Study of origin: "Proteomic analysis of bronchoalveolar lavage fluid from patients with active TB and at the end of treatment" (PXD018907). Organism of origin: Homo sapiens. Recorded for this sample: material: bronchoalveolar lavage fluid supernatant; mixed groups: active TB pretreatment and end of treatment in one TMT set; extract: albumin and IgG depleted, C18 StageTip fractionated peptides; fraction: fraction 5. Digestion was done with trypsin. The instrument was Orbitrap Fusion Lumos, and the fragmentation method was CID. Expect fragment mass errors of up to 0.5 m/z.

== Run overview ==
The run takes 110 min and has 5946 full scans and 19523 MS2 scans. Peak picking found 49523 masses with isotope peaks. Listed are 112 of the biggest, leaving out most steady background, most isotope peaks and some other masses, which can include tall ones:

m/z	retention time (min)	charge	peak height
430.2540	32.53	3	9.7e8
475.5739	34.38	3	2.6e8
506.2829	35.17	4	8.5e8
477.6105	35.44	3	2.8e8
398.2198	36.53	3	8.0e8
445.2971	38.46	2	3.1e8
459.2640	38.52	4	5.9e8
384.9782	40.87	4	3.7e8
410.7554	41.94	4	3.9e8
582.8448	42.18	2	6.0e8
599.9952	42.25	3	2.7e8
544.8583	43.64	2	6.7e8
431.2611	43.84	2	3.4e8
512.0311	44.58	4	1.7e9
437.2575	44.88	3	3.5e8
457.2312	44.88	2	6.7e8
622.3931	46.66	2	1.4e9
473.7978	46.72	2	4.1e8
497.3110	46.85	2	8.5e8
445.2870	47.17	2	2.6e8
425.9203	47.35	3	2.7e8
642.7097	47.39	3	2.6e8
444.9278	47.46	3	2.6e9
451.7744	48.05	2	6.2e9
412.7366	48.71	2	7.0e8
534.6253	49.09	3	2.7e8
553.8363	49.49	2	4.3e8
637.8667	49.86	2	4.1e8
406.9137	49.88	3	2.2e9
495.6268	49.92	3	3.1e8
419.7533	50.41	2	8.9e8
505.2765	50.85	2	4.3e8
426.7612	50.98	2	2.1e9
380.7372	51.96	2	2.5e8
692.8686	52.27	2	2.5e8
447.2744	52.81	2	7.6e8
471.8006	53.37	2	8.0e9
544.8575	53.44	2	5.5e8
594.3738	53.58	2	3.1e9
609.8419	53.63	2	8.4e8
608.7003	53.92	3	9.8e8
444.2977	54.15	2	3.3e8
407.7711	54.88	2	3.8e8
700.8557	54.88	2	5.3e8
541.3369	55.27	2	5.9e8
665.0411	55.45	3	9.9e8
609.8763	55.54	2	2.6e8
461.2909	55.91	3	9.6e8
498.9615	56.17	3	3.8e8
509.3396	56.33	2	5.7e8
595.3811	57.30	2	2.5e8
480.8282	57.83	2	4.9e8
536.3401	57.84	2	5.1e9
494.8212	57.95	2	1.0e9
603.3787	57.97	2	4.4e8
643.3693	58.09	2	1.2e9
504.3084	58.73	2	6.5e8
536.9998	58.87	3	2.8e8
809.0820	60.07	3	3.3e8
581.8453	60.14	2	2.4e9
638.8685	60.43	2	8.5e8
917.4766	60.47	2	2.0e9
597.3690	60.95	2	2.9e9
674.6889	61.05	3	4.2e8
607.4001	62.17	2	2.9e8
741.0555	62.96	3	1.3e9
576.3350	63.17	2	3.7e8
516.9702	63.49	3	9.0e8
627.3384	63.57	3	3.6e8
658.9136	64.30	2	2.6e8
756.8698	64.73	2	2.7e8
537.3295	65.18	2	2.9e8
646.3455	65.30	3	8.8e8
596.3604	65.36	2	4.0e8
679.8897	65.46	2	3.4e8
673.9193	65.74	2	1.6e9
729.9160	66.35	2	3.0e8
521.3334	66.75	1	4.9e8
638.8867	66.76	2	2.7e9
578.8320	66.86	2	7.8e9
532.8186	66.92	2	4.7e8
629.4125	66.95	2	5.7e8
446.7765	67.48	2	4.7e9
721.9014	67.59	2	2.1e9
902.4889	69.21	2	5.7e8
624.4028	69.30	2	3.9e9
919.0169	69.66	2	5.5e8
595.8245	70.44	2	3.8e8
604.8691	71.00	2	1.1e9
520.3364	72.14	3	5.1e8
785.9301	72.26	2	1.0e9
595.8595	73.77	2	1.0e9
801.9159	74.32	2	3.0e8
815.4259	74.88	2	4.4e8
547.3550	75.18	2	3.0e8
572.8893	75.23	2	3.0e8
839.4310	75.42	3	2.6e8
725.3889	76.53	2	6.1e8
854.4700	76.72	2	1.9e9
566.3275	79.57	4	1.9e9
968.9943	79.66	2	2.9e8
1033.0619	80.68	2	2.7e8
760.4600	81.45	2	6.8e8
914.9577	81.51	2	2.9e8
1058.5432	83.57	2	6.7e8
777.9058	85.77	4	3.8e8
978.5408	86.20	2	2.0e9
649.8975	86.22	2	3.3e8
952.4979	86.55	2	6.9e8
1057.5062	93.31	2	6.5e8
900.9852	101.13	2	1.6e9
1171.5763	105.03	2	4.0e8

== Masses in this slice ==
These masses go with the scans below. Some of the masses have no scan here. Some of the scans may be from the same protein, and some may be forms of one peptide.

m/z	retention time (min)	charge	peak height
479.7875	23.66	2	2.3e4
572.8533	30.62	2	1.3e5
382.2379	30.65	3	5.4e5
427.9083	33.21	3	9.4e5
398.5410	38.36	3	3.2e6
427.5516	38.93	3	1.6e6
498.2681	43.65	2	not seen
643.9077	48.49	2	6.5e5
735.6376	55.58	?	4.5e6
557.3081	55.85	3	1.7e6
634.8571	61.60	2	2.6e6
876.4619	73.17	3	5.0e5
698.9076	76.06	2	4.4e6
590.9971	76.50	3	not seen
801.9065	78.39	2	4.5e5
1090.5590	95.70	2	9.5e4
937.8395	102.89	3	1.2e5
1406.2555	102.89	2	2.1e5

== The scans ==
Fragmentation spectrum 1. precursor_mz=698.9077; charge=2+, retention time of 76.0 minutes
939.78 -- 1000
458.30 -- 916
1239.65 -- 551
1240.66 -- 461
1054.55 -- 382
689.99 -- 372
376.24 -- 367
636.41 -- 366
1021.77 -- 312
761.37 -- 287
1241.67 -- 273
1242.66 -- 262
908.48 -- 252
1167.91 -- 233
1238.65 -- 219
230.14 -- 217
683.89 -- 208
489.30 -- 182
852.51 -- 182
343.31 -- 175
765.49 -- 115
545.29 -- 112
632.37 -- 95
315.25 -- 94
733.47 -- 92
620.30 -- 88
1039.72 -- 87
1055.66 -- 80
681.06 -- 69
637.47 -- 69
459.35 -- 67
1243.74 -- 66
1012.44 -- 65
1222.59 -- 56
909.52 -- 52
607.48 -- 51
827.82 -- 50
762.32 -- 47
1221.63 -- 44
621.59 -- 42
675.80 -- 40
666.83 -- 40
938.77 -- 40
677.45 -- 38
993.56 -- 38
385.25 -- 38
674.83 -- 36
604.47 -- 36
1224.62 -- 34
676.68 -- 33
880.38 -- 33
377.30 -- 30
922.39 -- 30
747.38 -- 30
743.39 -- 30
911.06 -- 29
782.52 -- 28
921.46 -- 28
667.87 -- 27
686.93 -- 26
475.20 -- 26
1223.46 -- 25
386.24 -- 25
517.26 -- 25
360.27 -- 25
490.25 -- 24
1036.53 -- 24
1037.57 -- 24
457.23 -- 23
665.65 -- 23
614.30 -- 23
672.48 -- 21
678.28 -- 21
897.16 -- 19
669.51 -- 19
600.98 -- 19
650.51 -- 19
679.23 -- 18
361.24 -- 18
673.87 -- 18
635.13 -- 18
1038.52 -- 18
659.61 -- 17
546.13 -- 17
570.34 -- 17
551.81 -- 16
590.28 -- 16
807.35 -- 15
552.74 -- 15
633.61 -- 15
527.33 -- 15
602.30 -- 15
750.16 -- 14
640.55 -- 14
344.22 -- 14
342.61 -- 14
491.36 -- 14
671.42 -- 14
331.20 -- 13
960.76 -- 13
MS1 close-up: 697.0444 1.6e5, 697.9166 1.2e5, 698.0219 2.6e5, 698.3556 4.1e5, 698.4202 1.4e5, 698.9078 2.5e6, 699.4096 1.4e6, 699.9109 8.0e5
Proposed sequence: (tmt)-LDSSEFLK(tmt)
Confidence in the match: 99%
What each peak is:
- y1, 376.24
- y2, 489.30
- y3, 636.41
- y4, 765.49
- y5, 852.51
- y6, 939.78
- y7, 1054.55
- b1, 343.31
- b2, 458.30
- b3, 545.29
- b4, 632.37
- b5, 761.37
- b6, 908.48
- y4-H2O, 747.38
- y6-H2O, 921.46
- y7-H2O, 1036.53
- b4-H2O, 614.30
- b5-H2O, 743.39
- a1, 315.25
- a3, 517.26
- a5, 733.47
- a7, 993.56
- parent-H2O++, 689.99
- y1 M+1, 377.30
- b2 M+1, 459.35
- y2 M+1, 490.25
- b3 M+1, 546.13
- y3 M+1, 637.47
- b5 M+1, 762.32
- b6 M+1, 909.52
- y7 M+1, 1055.66

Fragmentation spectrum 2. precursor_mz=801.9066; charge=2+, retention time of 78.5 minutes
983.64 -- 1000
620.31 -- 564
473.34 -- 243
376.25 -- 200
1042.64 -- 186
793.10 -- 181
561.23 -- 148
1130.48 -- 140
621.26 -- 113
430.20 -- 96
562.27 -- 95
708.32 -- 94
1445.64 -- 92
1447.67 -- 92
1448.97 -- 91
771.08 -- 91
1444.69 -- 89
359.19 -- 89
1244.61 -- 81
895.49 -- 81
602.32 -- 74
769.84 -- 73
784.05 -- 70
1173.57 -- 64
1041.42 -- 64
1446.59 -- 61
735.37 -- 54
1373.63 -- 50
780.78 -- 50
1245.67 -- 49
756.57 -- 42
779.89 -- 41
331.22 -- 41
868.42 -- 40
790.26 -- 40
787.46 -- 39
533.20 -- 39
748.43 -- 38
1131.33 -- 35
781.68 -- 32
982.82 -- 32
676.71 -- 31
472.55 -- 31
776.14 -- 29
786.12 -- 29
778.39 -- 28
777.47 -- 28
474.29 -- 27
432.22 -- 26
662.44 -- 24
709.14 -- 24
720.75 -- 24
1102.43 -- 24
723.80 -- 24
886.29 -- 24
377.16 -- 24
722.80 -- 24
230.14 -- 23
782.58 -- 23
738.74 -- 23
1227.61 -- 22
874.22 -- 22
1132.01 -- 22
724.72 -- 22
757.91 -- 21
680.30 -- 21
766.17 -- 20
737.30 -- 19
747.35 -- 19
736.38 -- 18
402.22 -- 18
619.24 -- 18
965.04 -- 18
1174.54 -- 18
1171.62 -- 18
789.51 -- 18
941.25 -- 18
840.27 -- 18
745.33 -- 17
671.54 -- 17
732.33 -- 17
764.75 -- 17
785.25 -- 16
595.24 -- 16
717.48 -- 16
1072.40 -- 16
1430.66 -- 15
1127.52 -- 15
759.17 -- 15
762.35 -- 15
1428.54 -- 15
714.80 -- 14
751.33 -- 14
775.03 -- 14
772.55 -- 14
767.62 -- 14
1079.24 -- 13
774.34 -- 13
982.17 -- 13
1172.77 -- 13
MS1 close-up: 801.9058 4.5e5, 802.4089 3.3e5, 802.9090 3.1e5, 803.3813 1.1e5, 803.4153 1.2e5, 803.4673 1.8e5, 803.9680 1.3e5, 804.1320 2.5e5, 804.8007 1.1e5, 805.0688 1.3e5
Proposed sequence: (tmt)-EAMFC(cam)DFPK(tmt)
Confidence in the match: 99%
What each peak is:
- y1, 376.25
- y2, 473.34
- y3, 620.31
- y4, 735.37
- y5, 895.49
- y6, 1042.64
- y7, 1173.57
- y8, 1244.61
- b1, 359.19
- b2, 430.20
- b3, 561.23
- b4, 708.32
- b5, 868.42
- b6, 983.64
- b7, 1130.48
- y3-H2O, 602.32
- a1, 331.22
- a3, 533.20
- parent-H2O++, 793.10
- y1 M+1, 377.16
- y2 M+1, 474.29
- y3 M+1, 621.26
- b4 M+1, 709.14
- y4 M+1, 736.38
- b7 M+1, 1131.33
- y7 M+1, 1174.54
- y8 M+1, 1245.67

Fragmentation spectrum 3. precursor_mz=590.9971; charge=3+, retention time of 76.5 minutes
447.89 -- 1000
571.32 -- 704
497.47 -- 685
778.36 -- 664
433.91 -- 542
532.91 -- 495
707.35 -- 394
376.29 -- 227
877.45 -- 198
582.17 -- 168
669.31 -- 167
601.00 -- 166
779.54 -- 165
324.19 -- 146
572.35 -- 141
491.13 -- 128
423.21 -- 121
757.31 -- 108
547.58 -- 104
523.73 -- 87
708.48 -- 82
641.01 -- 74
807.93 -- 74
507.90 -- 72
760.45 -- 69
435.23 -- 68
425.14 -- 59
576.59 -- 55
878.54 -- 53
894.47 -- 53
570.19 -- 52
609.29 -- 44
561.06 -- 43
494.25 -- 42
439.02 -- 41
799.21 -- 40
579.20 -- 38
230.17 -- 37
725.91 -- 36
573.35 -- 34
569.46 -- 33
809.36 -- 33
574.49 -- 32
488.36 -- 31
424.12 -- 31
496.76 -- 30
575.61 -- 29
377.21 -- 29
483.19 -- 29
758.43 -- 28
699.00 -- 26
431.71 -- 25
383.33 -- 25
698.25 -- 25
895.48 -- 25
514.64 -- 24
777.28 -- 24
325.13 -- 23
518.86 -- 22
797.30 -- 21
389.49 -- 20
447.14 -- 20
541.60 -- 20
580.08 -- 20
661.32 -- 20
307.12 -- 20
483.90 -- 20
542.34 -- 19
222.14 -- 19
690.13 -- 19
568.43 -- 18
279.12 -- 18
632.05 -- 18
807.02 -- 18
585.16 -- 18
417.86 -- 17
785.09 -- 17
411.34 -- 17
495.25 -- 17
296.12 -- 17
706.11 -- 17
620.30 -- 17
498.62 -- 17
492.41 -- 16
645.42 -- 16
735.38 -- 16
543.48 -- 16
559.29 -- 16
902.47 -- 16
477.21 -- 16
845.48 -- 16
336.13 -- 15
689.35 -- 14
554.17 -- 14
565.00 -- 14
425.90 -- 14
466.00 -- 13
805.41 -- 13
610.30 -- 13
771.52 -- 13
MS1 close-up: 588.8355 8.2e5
Proposed sequence: (tmt)-ILDWHVAN(deam)TDK(tmt)
Confidence in the match: 95%
What each peak is:
- y1, 376.29
- y2, 491.13
- y4, 707.35
- y5, 778.36
- y6, 877.45
- y7++, 507.90
- y8++, 601.00
- b3, 571.32
- b4, 757.31
- b5, 894.47
- b5++, 447.89
- b6++, 497.47
- b7++, 532.91
- b7-H2O++, 523.73
- y1 M+1, 377.21
- b3 M+1, 572.35
- y4 M+1, 708.48
- b4 M+1, 758.43
- y5 M+1, 779.54
- y6 M+1, 878.54
- b5 M+1, 895.48

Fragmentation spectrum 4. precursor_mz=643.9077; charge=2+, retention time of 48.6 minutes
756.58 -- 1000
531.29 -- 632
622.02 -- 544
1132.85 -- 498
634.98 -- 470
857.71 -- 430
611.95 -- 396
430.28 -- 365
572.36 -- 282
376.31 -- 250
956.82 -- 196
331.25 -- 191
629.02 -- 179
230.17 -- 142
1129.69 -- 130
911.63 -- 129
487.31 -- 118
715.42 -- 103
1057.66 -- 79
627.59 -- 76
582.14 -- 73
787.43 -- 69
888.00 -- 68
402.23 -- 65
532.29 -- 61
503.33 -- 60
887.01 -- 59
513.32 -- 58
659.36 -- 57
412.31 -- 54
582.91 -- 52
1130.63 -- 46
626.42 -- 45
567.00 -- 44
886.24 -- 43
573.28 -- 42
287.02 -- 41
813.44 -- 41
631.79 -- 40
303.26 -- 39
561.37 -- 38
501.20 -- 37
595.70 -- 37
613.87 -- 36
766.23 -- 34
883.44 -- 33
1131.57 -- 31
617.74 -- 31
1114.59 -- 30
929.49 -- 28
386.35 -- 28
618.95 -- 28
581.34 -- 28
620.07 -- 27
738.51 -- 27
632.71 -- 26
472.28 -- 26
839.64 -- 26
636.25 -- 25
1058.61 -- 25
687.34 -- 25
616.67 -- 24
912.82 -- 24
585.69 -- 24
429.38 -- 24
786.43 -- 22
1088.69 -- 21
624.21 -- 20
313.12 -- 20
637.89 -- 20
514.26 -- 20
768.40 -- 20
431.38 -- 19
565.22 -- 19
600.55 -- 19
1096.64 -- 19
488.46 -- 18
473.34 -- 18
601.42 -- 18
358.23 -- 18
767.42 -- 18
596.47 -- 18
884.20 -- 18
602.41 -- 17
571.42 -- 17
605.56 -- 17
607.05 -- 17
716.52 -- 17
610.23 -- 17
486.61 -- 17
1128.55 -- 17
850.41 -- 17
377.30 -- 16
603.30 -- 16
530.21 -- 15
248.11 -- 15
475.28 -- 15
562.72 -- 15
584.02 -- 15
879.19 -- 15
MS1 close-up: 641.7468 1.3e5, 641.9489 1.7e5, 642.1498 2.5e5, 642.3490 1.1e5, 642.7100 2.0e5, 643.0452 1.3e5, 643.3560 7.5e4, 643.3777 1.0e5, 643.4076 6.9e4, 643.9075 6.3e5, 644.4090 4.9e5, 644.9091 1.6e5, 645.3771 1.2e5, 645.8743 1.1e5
Proposed sequence: (tmt)-TVTPSPVK(tmt)
Confidence in the match: 99%
What each peak is:
- y1, 376.31
- y3, 572.36
- y4, 659.36
- y5, 756.58
- y6, 857.71
- y7, 956.82
- b1, 331.25
- b2, 430.28
- b3, 531.29
- b5, 715.42
- b7, 911.63
- y5-H2O, 738.51
- y6-H2O, 839.64
- b2-H2O, 412.31
- b3-H2O, 513.32
- a1, 303.26
- a2, 402.23
- a3, 503.33
- parent-H2O++, 634.98
- y1 M+1, 377.30
- b2 M+1, 431.38
- b3-H2O M+1, 514.26
- b3 M+1, 532.29
- y3 M+1, 573.28
- b5 M+1, 716.52
- b7 M+1, 912.82

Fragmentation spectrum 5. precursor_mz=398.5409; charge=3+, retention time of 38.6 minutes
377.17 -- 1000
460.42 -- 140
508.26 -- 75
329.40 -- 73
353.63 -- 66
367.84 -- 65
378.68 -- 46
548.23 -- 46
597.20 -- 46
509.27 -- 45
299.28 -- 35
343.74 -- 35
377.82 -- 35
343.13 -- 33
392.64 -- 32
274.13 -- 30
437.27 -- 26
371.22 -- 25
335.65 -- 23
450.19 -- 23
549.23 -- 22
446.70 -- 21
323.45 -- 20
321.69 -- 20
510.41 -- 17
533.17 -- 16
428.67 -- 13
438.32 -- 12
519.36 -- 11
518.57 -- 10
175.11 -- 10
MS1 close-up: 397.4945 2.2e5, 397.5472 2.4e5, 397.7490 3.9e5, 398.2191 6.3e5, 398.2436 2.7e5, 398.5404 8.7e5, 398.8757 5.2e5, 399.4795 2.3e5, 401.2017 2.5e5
Proposed sequence: (tmt)-YGM(ox)HWVR
Confidence in the match: 80%
Competing matches: another sequence or form [20%]
What each peak is:
- y1, 175.11
- y2, 274.13
- b2, 450.19
- b5++ or y3, 460.42

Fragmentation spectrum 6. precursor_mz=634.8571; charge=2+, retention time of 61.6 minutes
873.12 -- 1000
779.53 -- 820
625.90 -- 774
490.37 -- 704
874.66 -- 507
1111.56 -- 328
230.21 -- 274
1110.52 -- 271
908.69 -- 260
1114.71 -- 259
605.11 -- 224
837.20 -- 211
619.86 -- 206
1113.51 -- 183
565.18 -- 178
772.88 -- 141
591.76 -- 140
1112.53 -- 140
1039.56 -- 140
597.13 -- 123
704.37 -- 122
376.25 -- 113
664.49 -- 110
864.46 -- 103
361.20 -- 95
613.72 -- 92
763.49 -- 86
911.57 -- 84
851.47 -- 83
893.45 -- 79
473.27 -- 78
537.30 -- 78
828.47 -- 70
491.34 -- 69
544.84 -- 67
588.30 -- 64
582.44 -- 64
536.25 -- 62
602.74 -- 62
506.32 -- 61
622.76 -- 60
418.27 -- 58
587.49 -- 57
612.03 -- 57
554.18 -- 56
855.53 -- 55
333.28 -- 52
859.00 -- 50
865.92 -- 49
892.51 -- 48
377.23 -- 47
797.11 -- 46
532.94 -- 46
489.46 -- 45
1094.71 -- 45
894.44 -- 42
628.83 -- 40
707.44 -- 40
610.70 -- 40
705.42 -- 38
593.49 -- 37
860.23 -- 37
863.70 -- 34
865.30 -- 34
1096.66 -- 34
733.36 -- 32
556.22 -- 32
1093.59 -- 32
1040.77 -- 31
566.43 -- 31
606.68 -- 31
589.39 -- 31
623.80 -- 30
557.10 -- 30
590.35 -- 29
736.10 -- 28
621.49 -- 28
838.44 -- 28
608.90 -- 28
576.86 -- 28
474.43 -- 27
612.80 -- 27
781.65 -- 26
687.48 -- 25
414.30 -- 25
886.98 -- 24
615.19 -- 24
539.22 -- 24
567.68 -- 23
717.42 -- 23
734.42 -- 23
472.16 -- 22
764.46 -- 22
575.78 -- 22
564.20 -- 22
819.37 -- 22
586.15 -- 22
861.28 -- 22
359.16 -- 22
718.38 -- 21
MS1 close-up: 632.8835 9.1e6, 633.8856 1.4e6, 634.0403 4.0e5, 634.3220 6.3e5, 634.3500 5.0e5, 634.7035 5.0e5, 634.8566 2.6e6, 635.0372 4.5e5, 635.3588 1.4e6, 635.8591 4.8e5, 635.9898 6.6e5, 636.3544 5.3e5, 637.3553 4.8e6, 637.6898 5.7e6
Proposed sequence: (tmt)-MGFVDNK(tmt)
Confidence in the match: 99%
What each peak is:
- y1, 376.25
- y2, 490.37
- y3, 605.11
- y4, 704.37
- y5, 851.47
- y6, 908.69
- b1, 361.20
- b2, 418.27
- b3, 565.18
- b4, 664.49
- b5, 779.53
- b6, 893.45
- y2-NH3, 473.27
- y3-NH3, 588.30
- a1, 333.28
- a3, 537.30
- parent-H2O++, 625.90
- y2-NH3 M+1, 474.43
- y2 M+1, 491.34
- y3-NH3 M+1, 589.39
- y4 M+1, 705.42
- b6 M+1, 894.44

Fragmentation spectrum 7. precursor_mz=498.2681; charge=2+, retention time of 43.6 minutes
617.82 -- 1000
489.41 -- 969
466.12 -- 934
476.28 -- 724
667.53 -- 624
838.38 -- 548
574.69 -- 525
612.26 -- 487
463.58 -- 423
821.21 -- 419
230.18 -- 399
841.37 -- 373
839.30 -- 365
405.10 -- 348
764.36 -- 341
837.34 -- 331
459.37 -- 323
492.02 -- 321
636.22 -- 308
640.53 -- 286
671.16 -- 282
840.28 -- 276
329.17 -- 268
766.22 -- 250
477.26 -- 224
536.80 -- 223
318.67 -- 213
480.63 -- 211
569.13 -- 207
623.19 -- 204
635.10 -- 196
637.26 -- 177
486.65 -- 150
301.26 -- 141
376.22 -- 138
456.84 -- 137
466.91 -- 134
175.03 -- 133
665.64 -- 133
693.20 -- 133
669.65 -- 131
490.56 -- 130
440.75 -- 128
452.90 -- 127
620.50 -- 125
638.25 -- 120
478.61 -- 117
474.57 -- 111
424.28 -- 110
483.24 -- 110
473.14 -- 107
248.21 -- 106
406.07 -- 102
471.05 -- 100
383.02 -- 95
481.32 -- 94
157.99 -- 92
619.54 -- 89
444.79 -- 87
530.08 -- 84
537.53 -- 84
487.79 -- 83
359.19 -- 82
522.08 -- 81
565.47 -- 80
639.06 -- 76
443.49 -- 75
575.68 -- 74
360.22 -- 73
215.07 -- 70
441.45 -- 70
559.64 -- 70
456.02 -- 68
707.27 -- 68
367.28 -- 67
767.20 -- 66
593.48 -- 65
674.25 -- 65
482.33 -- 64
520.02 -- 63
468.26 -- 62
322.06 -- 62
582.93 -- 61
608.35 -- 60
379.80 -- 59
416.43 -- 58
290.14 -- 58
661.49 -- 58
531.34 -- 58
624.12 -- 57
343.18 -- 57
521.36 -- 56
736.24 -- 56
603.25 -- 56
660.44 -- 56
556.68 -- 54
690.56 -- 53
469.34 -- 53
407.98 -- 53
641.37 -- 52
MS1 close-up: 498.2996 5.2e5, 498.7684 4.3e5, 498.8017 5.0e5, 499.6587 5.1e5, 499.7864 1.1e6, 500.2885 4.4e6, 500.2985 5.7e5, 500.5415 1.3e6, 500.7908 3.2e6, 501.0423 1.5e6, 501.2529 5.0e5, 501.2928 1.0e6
Proposed sequence: (tmt)-VFC(cam)GAGR
Confidence in the match: 98%
What each peak is:
- y1, 175.03
- b1, 329.17
- b2, 476.28
- b3, 636.22
- b5, 764.36
- y2-NH3, 215.07
- y4-NH3, 343.18
- a1, 301.26
- a3, 608.35
- parent-H2O++, 489.41
- b2 M+1, 477.26

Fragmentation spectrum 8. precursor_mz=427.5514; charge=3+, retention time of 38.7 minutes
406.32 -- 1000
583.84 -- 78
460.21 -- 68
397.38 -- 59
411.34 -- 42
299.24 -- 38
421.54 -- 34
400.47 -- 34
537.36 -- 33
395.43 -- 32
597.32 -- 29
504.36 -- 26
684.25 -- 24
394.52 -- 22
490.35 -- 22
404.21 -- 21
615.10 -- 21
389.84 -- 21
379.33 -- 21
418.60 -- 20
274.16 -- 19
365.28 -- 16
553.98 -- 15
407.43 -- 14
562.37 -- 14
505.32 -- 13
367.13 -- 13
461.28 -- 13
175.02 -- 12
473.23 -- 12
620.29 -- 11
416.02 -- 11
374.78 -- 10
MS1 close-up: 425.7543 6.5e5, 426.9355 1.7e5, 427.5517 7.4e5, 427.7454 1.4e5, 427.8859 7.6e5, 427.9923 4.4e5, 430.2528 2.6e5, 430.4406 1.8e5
Proposed sequence: (tmt)-SYGM(ox)HWVR
Confidence in the match: 80%
Competing matches: another sequence or form [20%]
What each peak is:
- y3, 460.21
- y4, 597.32
- y4++, 299.24
- b3, 537.36
- b4, 684.25
- b5++, 411.34
- b6++, 504.36
- y3 M+1, 461.28

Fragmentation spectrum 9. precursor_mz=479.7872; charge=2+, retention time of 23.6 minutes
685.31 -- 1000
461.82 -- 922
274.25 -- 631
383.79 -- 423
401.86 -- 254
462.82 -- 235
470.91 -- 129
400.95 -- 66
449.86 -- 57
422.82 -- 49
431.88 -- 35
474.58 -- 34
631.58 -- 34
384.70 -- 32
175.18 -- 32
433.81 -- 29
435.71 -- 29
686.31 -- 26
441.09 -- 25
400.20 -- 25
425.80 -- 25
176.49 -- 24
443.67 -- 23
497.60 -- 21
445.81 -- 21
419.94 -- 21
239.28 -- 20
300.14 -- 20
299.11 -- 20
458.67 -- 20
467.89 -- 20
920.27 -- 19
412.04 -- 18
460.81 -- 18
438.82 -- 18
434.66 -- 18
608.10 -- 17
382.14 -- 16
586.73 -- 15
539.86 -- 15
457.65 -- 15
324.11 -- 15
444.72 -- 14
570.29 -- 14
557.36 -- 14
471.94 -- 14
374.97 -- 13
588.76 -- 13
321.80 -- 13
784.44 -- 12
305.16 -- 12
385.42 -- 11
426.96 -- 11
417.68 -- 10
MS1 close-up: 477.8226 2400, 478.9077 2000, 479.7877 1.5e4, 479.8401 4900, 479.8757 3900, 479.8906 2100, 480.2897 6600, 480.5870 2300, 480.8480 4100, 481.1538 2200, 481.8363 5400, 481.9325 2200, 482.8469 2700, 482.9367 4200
Proposed sequence: none found

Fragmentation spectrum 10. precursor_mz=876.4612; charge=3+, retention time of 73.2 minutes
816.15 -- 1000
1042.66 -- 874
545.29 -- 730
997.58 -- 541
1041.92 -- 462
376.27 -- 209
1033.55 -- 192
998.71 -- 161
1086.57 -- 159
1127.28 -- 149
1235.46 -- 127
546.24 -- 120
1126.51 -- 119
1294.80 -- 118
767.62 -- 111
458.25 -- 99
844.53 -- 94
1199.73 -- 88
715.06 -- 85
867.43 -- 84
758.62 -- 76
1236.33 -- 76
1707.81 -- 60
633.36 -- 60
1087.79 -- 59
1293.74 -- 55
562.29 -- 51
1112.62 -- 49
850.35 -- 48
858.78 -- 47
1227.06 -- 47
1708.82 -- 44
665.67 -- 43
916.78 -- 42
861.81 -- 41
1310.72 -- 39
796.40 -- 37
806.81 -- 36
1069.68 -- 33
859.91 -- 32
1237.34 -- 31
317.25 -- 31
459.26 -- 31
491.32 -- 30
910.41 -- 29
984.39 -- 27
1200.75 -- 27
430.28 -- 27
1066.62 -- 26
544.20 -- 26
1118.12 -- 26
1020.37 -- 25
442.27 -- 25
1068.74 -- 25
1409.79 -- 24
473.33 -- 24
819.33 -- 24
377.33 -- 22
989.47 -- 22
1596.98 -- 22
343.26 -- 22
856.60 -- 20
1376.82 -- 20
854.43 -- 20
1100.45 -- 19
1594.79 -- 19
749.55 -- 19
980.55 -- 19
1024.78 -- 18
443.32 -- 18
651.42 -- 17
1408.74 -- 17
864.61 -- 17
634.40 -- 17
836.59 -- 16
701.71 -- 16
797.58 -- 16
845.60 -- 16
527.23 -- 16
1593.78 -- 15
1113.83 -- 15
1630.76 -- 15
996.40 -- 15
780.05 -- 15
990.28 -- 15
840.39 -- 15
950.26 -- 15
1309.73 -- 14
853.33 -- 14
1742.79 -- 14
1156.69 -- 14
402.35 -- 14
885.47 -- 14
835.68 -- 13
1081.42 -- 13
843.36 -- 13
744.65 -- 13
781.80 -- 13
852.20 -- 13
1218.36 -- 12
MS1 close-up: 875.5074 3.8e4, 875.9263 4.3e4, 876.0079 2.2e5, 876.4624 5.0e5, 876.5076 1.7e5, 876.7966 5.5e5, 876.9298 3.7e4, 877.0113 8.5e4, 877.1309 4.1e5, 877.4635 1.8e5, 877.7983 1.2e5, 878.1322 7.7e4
Proposed sequence: (tmt)-SLDPSRPVTFVSN(deam)SNYAADK(tmt)
Confidence in the match: 95%
What each peak is:
- y1, 376.27
- y2, 491.32
- y3, 562.29
- y4, 633.36
- y5, 796.40
- y6, 910.41
- y7, 997.58
- y8, 1112.62
- y9, 1199.73
- y17++, 1041.92
- b2, 430.28
- b3, 545.29
- b11++, 715.06
- b12++, 758.62
- b13++, 816.15
- b19++, 1126.51
- y2-H2O, 473.33
- b6-H2O, 867.43
- y1 M+1, 377.33
- b3 M+1, 546.24
- y4 M+1, 634.40
- y5 M+1, 797.58
- y7 M+1, 998.71
- y9 M+1, 1200.75

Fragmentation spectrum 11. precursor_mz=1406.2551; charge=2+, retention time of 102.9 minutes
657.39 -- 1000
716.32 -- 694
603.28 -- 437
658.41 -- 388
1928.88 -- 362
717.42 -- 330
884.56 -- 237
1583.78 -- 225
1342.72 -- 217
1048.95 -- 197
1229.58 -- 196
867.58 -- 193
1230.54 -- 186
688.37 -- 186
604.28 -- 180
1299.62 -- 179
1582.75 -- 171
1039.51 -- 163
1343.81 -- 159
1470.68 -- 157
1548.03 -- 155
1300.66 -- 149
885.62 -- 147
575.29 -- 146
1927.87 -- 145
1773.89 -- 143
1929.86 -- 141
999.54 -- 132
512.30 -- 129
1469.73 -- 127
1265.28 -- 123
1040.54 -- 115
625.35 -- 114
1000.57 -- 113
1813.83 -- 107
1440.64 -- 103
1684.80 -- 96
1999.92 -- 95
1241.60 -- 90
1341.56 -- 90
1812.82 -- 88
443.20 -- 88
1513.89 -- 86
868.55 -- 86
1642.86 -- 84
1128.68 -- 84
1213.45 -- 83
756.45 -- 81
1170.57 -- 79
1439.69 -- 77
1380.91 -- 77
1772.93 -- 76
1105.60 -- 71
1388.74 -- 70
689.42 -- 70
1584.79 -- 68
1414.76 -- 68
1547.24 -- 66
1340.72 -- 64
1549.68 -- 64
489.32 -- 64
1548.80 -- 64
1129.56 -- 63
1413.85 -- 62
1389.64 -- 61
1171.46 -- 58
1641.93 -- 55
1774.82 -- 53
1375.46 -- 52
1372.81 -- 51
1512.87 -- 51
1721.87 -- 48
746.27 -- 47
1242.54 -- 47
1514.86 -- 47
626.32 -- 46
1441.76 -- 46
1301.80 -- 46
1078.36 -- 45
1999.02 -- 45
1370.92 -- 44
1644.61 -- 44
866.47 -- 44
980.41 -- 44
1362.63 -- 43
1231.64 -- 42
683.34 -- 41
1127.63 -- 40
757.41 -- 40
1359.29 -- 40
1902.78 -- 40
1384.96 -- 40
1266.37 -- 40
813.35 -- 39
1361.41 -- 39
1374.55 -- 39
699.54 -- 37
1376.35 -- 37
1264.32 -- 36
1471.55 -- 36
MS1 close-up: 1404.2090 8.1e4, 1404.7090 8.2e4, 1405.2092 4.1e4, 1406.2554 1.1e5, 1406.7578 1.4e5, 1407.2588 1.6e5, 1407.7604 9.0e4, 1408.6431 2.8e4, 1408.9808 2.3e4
Proposed sequence: (tmt)-NVC(cam)LPPEMEVALTEDQVPALK(tmt)
Confidence in the match: 99%
What each peak is:
- y2, 489.32
- y4, 657.39
- y5, 756.45
- y6, 884.56
- y7, 999.54
- y8, 1128.68
- y9, 1229.58
- y10, 1342.72
- y11, 1413.85
- y12, 1512.87
- y13, 1641.93
- y14, 1772.93
- y16, 1999.02
- b2, 443.20
- b3, 603.28
- b4, 716.32
- b5, 813.35
- b7, 1039.51
- b8, 1170.57
- b9, 1299.62
- b11, 1469.73
- b12, 1582.75
- b14, 1812.82
- b15, 1927.87
- y6-H2O, 866.47
- y6-NH3, 867.58
- a3, 575.29
- a4, 688.37
- b3 M+1, 604.28
- y4 M+1, 658.41
- b4 M+1, 717.42
- y5 M+1, 757.41
- y6-NH3 M+1, 868.55
- y6 M+1, 885.62
- b7 M+1, 1040.54
- y8 M+1, 1129.56
- b8 M+1, 1171.46
- y9 M+1, 1230.54
- b9 M+1, 1300.66
- y10 M+1, 1343.81
- y11 M+1, 1414.76
- b14 M+1, 1813.83

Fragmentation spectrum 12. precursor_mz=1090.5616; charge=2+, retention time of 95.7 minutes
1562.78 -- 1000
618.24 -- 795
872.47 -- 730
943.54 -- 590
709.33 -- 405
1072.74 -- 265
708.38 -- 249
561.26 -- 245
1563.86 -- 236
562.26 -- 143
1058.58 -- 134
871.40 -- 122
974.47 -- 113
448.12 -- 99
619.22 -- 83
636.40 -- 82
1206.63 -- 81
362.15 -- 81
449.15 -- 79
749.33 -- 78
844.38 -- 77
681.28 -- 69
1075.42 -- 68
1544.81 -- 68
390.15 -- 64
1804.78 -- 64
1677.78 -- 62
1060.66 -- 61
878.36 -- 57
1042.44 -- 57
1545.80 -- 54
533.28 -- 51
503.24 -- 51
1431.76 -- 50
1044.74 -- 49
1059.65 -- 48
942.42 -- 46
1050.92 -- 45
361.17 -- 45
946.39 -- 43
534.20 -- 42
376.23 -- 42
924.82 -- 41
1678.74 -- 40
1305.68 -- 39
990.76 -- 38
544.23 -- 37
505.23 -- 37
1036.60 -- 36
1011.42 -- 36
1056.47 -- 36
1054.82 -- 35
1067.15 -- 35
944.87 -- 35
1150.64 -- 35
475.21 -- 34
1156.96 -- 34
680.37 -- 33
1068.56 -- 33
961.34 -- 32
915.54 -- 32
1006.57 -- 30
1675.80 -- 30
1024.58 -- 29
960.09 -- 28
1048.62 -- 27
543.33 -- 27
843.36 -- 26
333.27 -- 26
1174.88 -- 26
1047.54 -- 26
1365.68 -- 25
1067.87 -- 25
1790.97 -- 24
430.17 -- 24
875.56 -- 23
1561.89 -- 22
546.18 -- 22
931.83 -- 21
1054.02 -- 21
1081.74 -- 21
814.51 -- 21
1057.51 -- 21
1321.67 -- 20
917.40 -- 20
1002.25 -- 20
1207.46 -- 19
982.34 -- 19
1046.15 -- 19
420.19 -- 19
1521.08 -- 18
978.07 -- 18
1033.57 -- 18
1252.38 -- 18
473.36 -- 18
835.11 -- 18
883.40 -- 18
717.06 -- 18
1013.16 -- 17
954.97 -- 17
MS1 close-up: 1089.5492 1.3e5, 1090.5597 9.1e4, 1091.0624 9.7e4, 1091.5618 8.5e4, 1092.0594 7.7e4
Proposed sequence: (tmt)-C(cam)LDPC(cam)VISQEIMEK(tmt)
Confidence in the match: 99%
What each peak is:
- y1, 376.23
- y2, 505.23
- y3, 636.40
- y4, 749.33
- y5, 878.36
- y6, 1006.57
- y8, 1206.63
- y9, 1305.68
- y11, 1562.78
- y12, 1677.78
- y13, 1790.97
- b1, 390.15
- b2, 503.24
- b3, 618.24
- b6, 974.47
- b10, 1431.76
- b12, 1675.80
- b13, 1804.78
- a1, 362.15
- a2, 475.21
- a6, 946.39
- b3 M+1, 619.22
- y8 M+1, 1207.46
- y11 M+1, 1563.86
- y12 M+1, 1678.74

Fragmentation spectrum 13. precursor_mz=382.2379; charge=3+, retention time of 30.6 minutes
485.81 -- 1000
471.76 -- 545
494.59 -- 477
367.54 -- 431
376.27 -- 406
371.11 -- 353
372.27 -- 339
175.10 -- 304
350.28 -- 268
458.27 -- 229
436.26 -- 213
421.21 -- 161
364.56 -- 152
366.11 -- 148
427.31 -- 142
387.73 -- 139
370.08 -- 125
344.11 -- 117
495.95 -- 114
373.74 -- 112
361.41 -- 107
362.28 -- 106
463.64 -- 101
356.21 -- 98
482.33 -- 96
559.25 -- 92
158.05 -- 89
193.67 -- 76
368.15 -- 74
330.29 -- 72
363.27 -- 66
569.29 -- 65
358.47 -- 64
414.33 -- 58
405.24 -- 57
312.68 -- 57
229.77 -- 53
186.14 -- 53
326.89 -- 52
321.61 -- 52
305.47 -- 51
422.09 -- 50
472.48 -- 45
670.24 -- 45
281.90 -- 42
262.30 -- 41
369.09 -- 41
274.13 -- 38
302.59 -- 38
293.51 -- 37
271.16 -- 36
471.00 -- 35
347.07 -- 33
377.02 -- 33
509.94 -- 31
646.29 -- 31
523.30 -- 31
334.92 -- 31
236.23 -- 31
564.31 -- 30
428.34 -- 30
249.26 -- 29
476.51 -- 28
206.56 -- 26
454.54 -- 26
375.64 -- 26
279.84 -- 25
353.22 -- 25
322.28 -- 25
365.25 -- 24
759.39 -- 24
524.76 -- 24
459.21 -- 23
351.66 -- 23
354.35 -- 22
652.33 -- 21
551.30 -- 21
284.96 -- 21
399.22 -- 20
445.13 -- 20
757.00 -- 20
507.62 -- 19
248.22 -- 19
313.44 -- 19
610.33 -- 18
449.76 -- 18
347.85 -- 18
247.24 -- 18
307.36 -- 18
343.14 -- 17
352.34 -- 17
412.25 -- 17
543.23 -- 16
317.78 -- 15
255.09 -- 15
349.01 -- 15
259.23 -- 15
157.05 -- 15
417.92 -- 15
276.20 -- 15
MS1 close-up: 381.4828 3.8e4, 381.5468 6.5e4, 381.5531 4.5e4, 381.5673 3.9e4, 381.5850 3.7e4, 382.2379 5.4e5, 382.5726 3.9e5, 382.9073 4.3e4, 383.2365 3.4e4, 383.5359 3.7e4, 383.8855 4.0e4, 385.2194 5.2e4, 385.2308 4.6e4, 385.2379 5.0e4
Proposed sequence: (tmt)-RLSTSPVR
Confidence in the match: 99%
What each peak is:
- y1, 175.10
- y2, 274.13
- y3, 371.11
- y4, 458.27
- y5, 559.25
- y6, 646.29
- y7, 759.39
- b4++, 344.11
- b5++, 387.73
- b6++, 436.26
- b7++, 485.81
- y1-NH3, 158.05
- b2-NH3, 482.33
- b6-H2O++, 427.31
- parent-H2O+++, 376.27
- y4 M+1, 459.21

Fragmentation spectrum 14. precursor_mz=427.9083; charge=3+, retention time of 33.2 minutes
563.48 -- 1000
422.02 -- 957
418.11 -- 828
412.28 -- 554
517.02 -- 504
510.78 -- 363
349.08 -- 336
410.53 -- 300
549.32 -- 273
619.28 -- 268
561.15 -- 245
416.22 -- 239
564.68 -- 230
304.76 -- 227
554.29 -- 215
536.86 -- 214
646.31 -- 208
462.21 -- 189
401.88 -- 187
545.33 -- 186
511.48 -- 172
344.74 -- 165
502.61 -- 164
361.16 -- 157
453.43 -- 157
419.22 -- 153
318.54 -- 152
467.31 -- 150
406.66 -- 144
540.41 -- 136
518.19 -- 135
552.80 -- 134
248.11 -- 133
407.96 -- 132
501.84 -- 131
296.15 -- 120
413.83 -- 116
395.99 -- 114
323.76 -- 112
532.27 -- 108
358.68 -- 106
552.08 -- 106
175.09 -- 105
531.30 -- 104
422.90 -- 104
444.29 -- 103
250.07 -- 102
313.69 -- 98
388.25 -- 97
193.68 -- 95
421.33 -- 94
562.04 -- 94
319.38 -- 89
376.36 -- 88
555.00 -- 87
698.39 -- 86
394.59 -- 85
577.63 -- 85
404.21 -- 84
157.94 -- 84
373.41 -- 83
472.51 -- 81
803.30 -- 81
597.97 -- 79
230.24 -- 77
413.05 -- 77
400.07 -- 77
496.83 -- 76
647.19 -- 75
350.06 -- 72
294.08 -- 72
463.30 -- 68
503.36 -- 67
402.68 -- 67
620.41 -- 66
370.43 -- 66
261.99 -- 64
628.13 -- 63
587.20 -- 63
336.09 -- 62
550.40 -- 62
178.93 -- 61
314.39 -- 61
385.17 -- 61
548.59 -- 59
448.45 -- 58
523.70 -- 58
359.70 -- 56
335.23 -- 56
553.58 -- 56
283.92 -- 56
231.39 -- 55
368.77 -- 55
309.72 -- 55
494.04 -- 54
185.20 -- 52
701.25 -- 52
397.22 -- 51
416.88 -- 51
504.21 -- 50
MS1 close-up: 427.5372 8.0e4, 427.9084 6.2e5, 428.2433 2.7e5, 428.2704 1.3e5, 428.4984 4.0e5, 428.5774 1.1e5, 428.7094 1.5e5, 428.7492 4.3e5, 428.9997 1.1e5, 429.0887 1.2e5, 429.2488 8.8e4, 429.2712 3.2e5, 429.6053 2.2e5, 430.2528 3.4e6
Proposed sequence: NAYNK(tmt)LSSR
Confidence in the match: 98%
What each peak is:
- y1, 175.09
- y2, 261.99
- y4, 462.21
- b7++, 510.78
- b8++, 554.29
- y3 or b3, 349.08
- y5++ or b5++, 410.53
- y6++ or b6++, 467.31
- parent-H2O+++, 422.02

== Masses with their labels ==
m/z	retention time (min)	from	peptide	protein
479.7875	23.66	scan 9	not assigned	-
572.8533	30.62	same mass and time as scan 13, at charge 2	(tmt)-RLSTSPVR	EPB41L3
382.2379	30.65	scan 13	(tmt)-RLSTSPVR	EPB41L3
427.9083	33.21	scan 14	NAYNK(tmt)LSSR	ITGB2
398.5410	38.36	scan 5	(tmt)-YGM(ox)HWVR (uncertain)	IGHV3-33 (or a close relative), if the peptide is right
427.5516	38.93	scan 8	(tmt)-SYGM(ox)HWVR (uncertain)	IGHV3-33 (or a close relative), if the peptide is right
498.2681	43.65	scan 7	(tmt)-VFC(cam)GAGR	FSTL1
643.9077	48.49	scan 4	(tmt)-TVTPSPVK(tmt)	NUCKS1
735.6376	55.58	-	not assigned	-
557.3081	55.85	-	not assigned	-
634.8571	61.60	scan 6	(tmt)-MGFVDNK(tmt)	DPP4
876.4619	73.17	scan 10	(tmt)-SLDPSRPVTFVSN(deam)SNYAADK(tmt)	GUSB
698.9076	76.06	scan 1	(tmt)-LDSSEFLK(tmt)	FSTL1
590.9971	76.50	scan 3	(tmt)-ILDWHVAN(deam)TDK(tmt)	TALDO1
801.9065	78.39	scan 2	(tmt)-EAMFC(cam)DFPK(tmt)	CFHR2
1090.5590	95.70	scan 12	(tmt)-C(cam)LDPC(cam)VISQEIMEK(tmt)	CFHR2
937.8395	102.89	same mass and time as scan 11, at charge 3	(tmt)-NVC(cam)LPPEMEVALTEDQVPALK(tmt)	MAP4
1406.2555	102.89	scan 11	(tmt)-NVC(cam)LPPEMEVALTEDQVPALK(tmt)	MAP4

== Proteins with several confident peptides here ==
- Scans 1 and 7: 2 peptides of Follistatin-related protein 1 (FSTL1, Q12841). These scans cover residues 34-40 and 163-170 of its 308 residues.
- Scans 2 and 12: 2 peptides of Complement factor H-related protein 2 (CFHR2, P36980). These scans cover residues 19-27 and 203-216 of its 270 residues.